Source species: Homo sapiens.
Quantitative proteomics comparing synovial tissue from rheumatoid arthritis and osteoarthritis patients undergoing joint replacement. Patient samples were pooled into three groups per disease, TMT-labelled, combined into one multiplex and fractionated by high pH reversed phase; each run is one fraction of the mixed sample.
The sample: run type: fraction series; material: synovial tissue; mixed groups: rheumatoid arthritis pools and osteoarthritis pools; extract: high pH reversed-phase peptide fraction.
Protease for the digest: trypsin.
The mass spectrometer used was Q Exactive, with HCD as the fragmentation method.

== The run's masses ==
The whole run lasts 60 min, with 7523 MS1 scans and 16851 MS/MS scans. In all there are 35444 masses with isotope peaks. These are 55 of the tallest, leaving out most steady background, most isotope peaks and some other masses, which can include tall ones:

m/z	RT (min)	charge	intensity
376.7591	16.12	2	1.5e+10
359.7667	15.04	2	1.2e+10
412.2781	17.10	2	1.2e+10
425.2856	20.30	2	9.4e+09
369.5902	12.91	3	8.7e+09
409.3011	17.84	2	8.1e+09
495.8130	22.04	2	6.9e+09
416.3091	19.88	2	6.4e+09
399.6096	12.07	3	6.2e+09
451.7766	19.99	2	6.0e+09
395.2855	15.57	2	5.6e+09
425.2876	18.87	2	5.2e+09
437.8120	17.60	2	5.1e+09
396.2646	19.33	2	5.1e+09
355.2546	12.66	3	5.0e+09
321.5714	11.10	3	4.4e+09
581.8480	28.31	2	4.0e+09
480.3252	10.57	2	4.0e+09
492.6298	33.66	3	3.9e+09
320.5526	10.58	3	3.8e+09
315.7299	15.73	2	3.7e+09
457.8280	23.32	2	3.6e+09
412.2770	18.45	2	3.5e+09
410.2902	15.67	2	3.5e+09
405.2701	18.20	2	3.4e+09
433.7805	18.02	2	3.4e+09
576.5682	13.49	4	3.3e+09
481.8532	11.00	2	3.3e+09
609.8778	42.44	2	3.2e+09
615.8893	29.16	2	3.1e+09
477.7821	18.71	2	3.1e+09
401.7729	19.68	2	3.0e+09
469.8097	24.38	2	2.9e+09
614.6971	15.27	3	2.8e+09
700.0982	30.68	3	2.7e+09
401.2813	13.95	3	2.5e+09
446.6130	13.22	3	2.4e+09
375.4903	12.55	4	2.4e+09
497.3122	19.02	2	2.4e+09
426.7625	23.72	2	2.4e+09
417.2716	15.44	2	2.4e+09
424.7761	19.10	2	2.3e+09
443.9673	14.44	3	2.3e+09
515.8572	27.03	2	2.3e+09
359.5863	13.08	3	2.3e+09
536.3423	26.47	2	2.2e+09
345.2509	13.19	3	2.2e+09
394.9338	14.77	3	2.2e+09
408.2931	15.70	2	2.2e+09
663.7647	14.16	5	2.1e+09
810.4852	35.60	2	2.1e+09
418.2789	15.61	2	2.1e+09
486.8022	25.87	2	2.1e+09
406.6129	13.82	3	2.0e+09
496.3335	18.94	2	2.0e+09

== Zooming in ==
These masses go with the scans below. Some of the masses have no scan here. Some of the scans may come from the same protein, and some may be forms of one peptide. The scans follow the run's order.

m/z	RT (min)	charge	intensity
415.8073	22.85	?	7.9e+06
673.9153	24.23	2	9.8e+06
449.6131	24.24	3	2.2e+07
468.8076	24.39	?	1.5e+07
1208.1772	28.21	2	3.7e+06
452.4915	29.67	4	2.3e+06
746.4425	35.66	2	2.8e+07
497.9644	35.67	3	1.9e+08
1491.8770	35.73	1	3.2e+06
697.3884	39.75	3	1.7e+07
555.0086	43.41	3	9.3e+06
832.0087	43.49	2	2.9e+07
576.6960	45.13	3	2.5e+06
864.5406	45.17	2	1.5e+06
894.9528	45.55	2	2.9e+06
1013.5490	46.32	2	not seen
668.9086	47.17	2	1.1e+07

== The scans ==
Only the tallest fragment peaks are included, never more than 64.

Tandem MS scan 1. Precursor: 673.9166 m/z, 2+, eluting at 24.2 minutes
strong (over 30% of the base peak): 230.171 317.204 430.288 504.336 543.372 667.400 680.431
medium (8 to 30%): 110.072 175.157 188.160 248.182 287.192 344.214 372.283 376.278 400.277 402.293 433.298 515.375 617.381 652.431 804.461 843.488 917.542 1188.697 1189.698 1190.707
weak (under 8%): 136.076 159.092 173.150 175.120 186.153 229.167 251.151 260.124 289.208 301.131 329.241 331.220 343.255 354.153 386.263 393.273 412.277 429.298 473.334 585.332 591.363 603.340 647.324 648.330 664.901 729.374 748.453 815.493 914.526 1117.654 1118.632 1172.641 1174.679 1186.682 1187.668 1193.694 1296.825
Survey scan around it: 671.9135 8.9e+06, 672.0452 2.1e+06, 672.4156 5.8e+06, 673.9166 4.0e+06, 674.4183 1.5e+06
Call: (+229.16)-SIIHYAGK(+229.16) - secure, 99%
Protein: Myosin-11 (MYH11, P35749)
Explained peaks:
  110.072 imm(H)
  136.076 imm(Y)
  230.171 whole tag
  251.151 int. IH
  289.208 a1
  301.131 int. HY
  317.204 b1
  376.278 y1
  402.293 a2
  412.277 b2-H2O
  430.288 b2
  433.298 y2
  504.336 y3
  515.375 a3
  543.372 b3
  667.400 y4
  680.431 b4
  804.461 y5
  843.488 b5
  914.526 b6
  917.542 y6

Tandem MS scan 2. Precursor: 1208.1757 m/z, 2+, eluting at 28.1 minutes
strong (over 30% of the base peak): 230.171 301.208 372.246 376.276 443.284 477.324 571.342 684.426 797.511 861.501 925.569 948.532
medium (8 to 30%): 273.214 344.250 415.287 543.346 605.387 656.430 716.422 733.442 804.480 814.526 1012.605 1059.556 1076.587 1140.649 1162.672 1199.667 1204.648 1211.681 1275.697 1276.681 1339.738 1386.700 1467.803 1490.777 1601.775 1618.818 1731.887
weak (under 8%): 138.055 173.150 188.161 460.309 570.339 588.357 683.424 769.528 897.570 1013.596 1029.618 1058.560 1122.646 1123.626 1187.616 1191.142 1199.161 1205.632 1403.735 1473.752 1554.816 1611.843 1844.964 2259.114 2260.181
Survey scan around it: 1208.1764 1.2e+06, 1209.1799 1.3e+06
Call: (+229.16)-AAAQLLQSQAQQSGAQQTK(+229.16) - secure, 99%
Protein: Septin-11 (SEPTIN11, Q9NVA2)
Explained peaks:
  230.171 whole tag
  273.214 a1
  301.208 b1
  344.250 a2
  372.246 b2
  376.276 y1
  415.287 a3
  443.284 b3
  477.324 y2
  543.346 a4
  571.342 b4
  588.357 y3-NH3
  605.387 y3
  656.430 a5
  684.426 b5
  716.422 y4-NH3
  733.442 y4
  797.511 b6
  804.480 y5
  861.501 y6
  897.570 a7
  925.569 b7
  948.532 y7
  1012.605 b8
  1059.556 y8-NH3
  1076.587 y8
  1122.646 b9-H2O
  1123.626 b9-NH3
  1140.649 b9
  1187.616 y9-NH3
  1199.161 precursor-H2O 2+
  1199.667 precursor-NH3 2+
  1204.648 y9
  1211.681 b10
  1275.697 y10
  1339.738 b11
  1386.700 y11-NH3
  1403.735 y11
  1467.803 b12
  1473.752 y12-NH3
  1490.777 y12
  1611.843 b14
  1618.818 y13

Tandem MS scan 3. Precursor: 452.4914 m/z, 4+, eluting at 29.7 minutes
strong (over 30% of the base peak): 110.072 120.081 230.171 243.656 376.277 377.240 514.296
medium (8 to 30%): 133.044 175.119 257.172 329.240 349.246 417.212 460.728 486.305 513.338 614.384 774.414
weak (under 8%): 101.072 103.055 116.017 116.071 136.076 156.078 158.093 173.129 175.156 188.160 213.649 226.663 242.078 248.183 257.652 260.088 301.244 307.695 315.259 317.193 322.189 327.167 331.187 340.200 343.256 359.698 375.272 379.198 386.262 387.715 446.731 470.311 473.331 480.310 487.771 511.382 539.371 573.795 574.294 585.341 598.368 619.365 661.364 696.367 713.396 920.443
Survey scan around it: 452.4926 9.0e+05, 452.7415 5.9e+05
Call: (+229.16)-FHFGDSLC(+57.02)THK(+229.16) - secure, 99%
Protein: Mitochondrial-processing peptidase subunit beta (PMPCB, O75439)
Explained peaks:
  110.072 imm(H)
  120.081 imm(F)
  133.044 imm(C(cam))
  230.171 whole tag
  242.078 int. GDS-H2O
  257.172 y2 2+
  257.652 b2 2+
  260.088 int. GDS
  307.695 y3 2+
  331.187 b3 2+
  349.246 a1
  359.698 b4 2+
  376.277 y1
  377.240 b1
  379.198 y4-NH3 2+
  387.715 y4 2+
  417.212 b5 2+
  460.728 b6 2+
  486.305 a2
  487.771 y6 2+
  513.338 y2
  514.296 b2
  573.795 y8 2+
  614.384 y3
  661.364 b3
  774.414 y4
  920.443 b6

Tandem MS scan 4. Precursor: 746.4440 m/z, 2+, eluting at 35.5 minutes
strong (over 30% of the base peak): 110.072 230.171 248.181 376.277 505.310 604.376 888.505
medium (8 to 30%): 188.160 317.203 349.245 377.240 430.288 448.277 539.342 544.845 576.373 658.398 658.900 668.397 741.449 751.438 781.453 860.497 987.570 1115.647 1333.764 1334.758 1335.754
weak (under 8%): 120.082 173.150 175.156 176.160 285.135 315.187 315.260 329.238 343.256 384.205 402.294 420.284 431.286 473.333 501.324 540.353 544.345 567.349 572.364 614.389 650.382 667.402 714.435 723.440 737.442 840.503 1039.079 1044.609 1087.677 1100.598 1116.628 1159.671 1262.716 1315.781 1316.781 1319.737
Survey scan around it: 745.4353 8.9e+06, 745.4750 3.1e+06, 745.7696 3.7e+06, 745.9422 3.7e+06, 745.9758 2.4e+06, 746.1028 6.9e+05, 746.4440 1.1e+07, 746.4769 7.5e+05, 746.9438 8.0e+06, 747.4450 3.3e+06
Call: (+229.16)-FAGVFHVEK(+229.16) - secure, 99%
Protein: CD44 antigen (CD44, P16070)
Explained peaks:
  110.072 imm(H)
  120.082 imm(F)
  230.171 whole tag
  285.135 int. FH
  349.245 a1
  376.277 y1
  377.240 b1
  384.205 int. VFH
  420.284 a2
  448.277 b2
  723.440 y4-H2O
  737.442 precursor-H2O 2+
  741.449 y4
  751.438 b5
  860.497 a6
  888.505 b6
  987.570 b7
  1044.609 y7
  1115.647 y8

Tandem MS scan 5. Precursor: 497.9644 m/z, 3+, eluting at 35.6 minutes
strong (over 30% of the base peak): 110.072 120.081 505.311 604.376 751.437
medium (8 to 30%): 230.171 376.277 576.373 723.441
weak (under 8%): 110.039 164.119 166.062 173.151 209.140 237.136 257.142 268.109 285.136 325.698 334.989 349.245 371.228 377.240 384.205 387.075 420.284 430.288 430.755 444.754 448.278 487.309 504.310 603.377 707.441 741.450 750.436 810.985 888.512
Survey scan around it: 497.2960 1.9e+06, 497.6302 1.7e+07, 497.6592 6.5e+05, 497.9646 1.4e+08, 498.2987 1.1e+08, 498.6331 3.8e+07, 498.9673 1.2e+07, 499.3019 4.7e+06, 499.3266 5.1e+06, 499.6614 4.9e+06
The same neutral mass as scan 4, at another charge and at about the same time. Recurring here: scan 4's b1, b2, b5, y1 and y4.
Call: (+229.16)-FAGVFHVEK(+229.16) - secure, 99%
Protein: CD44 antigen (CD44, P16070)
Explained peaks:
  110.072 imm(H)
  120.081 imm(F)
  209.140 int. HV-CO
  230.171 whole tag
  237.136 int. HV
  257.142 int. FH-CO
  285.136 int. FH
  349.245 a1
  371.228 y4 2+
  376.277 y1
  377.240 b1
  384.205 int. VFH
  420.284 a2
  444.754 b6 2+
  448.278 b2
  487.309 y2-H2O
  576.373 a4
  604.376 b4
  723.441 y4-H2O
  741.450 y4
  751.437 b5
  888.512 y5

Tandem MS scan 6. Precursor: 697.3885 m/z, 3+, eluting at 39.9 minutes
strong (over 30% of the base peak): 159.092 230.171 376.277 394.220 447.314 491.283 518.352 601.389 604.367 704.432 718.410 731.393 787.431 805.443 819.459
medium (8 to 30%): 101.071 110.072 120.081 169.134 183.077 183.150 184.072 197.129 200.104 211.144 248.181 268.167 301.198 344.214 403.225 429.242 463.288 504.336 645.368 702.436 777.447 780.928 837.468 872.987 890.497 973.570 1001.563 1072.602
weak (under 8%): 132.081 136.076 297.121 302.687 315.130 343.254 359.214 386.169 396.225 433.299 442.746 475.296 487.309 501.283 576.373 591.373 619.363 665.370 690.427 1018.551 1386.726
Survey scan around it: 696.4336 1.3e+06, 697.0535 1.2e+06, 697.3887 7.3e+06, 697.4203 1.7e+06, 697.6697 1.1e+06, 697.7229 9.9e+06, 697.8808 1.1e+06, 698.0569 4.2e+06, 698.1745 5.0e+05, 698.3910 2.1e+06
Call: (+229.16)-NFINSPVAQADWAAK(+229.16) - secure, 99%
Protein: Myosin-11 (MYH11, P35749)
Explained peaks:
  101.071 imm(Q)
  120.081 imm(F)
  159.092 imm(W)
  169.134 int. PV-CO
  197.129 int. PV
  200.104 int. AQ
  230.171 whole tag
  268.167 int. PVA
  315.130 int. QAD
  344.214 b1
  376.277 y1
  386.169 int. AQAD
  396.225 int. PVAQ
  447.314 y2
  463.288 a2
  491.283 b2
  518.352 y3
  576.373 a3
  604.367 b3
  704.432 y4
  718.410 b4
  777.447 a5
  787.431 b5-H2O
  805.443 b5
  819.459 y5
  890.497 y6
  973.570 a7
  1001.563 b7
  1018.551 y7
  1072.602 b8
  1386.726 b11

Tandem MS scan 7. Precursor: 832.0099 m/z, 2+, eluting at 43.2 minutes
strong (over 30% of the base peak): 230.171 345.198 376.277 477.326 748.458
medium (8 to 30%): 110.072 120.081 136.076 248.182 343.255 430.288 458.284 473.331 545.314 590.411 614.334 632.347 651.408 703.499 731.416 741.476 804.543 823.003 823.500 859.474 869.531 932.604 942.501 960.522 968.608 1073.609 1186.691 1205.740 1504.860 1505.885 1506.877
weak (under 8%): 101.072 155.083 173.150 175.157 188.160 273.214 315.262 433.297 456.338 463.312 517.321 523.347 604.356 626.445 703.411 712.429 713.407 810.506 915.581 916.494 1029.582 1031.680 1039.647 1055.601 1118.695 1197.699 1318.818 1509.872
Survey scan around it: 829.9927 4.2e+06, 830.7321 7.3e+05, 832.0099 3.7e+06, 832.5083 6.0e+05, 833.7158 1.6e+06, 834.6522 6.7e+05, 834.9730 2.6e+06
Call: (+229.16)-DLSSVQTLLTK(+229.16) - secure, 99%
Protein: Spectrin alpha chain, non-erythrocytic 1 (SPTAN1, Q13813)
Explained peaks:
  101.072 imm(Q)
  230.171 whole tag
  345.198 b1
  376.277 y1
  430.288 a2
  458.284 b2
  477.326 y2
  517.321 a3
  545.314 b3
  590.411 y3
  604.356 a4
  614.334 b4-H2O
  632.347 b4
  703.499 y4
  713.407 b5-H2O
  731.416 b5
  804.543 y5
  823.003 precursor-H2O 2+
  823.500 precursor-NH3 2+
  859.474 b6
  915.581 y6-NH3
  932.604 y6
  960.522 b7
  1055.601 b8-H2O
  1073.609 b8
  1118.695 y8
  1186.691 b9
  1205.740 y9
  1318.818 y10

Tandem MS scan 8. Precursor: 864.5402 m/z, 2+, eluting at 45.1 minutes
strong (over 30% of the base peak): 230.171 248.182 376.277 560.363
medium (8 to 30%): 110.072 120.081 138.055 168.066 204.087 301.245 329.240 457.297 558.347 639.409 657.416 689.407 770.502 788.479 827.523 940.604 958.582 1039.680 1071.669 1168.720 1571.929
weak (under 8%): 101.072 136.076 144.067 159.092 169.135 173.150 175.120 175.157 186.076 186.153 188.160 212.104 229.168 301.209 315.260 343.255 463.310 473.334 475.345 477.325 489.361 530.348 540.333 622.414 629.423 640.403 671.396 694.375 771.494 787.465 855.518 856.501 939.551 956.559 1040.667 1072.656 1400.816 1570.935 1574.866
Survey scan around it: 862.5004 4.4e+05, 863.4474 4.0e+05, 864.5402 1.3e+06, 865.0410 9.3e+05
Call: (+229.16)-VQTVLGLVEPSK(+229.16) - secure, 99%
Protein: N-acetyltaurine hydrolase (PTER, Q96BW5)
Explained peaks:
  101.072 imm(Q)
  230.171 whole tag
  301.245 a1
  329.240 b1
  376.277 y1
  457.297 b2
  463.310 y2
  530.348 a3
  540.333 b3-H2O
  558.347 b3
  560.363 y3
  629.423 a4
  639.409 b4-H2O
  657.416 b4
  671.396 y4-H2O
  689.407 y4
  770.502 b5
  788.479 y5
  827.523 b6
  940.604 b7
  958.582 y7
  1039.680 b8
  1071.669 y8
  1168.720 b9

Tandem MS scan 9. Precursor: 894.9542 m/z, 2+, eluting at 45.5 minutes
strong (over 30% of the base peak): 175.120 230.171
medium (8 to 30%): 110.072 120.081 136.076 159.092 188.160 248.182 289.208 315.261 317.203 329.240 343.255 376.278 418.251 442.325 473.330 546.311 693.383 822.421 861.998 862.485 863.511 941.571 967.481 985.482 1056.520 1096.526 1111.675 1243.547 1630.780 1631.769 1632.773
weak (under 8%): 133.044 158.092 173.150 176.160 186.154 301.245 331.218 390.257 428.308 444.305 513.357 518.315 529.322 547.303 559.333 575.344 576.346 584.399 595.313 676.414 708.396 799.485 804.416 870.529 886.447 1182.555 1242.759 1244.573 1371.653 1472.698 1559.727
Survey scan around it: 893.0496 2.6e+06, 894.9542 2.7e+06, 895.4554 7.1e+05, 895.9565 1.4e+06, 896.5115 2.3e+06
Call: (+229.16)-STQFEYAWC(+57.02)LVR - secure, 99%
Protein: Mitochondrial fission 1 protein (FIS1, Q9Y3D6)
Explained peaks:
  120.081 imm(F)
  133.044 imm(C(cam))
  136.076 imm(Y)
  158.092 y1-NH3
  159.092 imm(W)
  175.120 y1
  230.171 whole tag
  289.208 a1
  317.203 b1
  390.257 a2
  418.251 b2
  518.315 a3
  546.311 b3
  547.303 y4
  693.383 b4
  804.416 y6
  822.421 b5
  886.447 precursor-NH3 2+
  967.481 y7
  985.482 b6
  1056.520 b7
  1096.526 y8
  1371.653 y10
  1472.698 y11

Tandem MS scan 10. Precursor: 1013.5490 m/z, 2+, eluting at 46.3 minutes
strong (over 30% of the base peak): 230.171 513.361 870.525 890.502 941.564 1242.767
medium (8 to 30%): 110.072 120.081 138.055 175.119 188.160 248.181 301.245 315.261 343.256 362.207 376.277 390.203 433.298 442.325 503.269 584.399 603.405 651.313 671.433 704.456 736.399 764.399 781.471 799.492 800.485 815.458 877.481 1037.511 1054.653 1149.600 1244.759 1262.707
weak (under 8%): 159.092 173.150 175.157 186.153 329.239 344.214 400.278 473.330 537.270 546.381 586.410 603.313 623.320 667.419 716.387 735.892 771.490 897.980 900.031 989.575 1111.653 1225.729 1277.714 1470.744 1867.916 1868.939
Call: (+229.16)-C(+57.02)FNILC(+57.02)VGETGIGK(+229.16) - uncertain, 60%; else (+229.16)-C(+57.02)FNILC(+57.02)VGETGLGK(+229.16) - uncertain, 40%
Protein: Septin-11 (SEPTIN11, Q9NVA2) (or a close relative)
Explained peaks (top candidate):
  120.081 imm(F)
  230.171 whole tag
  362.207 a1
  376.277 y1
  390.203 b1
  433.298 y2
  537.270 b2
  546.381 y3
  603.405 y4
  623.320 a3
  651.313 b3
  704.456 y5
  736.399 y12-H2O 2+
  764.399 b4
  877.481 b5
  890.502 y7
  989.575 y8
  1037.511 b6
  1149.600 y9
  1262.707 y10

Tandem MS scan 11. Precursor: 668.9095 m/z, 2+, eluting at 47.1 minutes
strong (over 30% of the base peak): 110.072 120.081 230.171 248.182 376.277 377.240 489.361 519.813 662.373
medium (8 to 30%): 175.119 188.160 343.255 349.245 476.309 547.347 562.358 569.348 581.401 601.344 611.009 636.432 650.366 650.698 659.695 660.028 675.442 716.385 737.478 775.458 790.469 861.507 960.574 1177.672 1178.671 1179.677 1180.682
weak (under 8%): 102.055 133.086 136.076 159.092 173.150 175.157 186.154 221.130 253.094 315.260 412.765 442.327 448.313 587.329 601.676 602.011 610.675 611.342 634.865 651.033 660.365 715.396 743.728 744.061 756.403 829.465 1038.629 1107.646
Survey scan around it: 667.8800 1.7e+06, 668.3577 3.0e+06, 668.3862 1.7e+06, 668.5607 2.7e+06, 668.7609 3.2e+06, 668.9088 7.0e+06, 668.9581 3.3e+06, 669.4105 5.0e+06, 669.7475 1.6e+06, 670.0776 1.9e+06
Call: (+229.16)-FVADLWK(+229.16) - secure, 99%
Protein: Myosin-11 (MYH11, P35749)
Explained peaks:
  120.081 imm(F)
  159.092 imm(W)
  230.171 whole tag
  349.245 a1
  376.277 y1
  377.240 b1
  448.313 a2
  476.309 b2
  547.347 b3
  562.358 y2
  662.373 b4
  675.442 y3
  775.458 b5
  790.469 y4
  861.507 y5
  960.574 y6

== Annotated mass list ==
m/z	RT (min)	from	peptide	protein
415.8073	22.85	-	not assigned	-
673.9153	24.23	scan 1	(+229.16)-SIIHYAGK(+229.16)	MYH11
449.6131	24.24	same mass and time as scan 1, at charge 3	(+229.16)-SIIHYAGK(+229.16)	MYH11
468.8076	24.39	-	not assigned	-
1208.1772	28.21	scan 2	(+229.16)-AAAQLLQSQAQQSGAQQTK(+229.16)	SEPTIN11
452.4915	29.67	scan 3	(+229.16)-FHFGDSLC(+57.02)THK(+229.16)	PMPCB
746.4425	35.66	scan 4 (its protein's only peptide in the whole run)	(+229.16)-FAGVFHVEK(+229.16)	CD44 (rests on one peptide)
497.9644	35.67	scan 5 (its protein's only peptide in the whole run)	(+229.16)-FAGVFHVEK(+229.16)	CD44 (rests on one peptide)
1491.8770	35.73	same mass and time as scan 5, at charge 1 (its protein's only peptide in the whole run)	(+229.16)-FAGVFHVEK(+229.16)	CD44 (rests on one peptide)
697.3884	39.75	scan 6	(+229.16)-NFINSPVAQADWAAK(+229.16)	MYH11
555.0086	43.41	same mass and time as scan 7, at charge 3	(+229.16)-DLSSVQTLLTK(+229.16)	SPTAN1
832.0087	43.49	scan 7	(+229.16)-DLSSVQTLLTK(+229.16)	SPTAN1
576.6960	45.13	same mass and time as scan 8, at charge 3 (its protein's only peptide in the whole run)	(+229.16)-VQTVLGLVEPSK(+229.16)	PTER (rests on one peptide)
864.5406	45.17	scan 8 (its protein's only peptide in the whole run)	(+229.16)-VQTVLGLVEPSK(+229.16)	PTER (rests on one peptide)
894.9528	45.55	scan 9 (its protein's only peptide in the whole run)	(+229.16)-STQFEYAWC(+57.02)LVR	FIS1 (rests on one peptide)
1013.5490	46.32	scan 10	(+229.16)-C(+57.02)FNILC(+57.02)VGETGIGK(+229.16) (I or L uncertain)	SEPTIN11 (or a close relative)
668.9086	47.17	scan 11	(+229.16)-FVADLWK(+229.16)	MYH11

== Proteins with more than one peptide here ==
- Scans 1, 6 and 11: 3 peptides of Myosin-11 (MYH11, P35749). These scans cover residues 19-33, 576-583 and 614-620 of its 1972 residues.
- Scans 2 and 10: 2 peptides of Septin-11 (SEPTIN11, Q9NVA2). These scans cover residues 41-54 and 400-418 of its 429 residues. 1 of the peptides could also come from a close relative.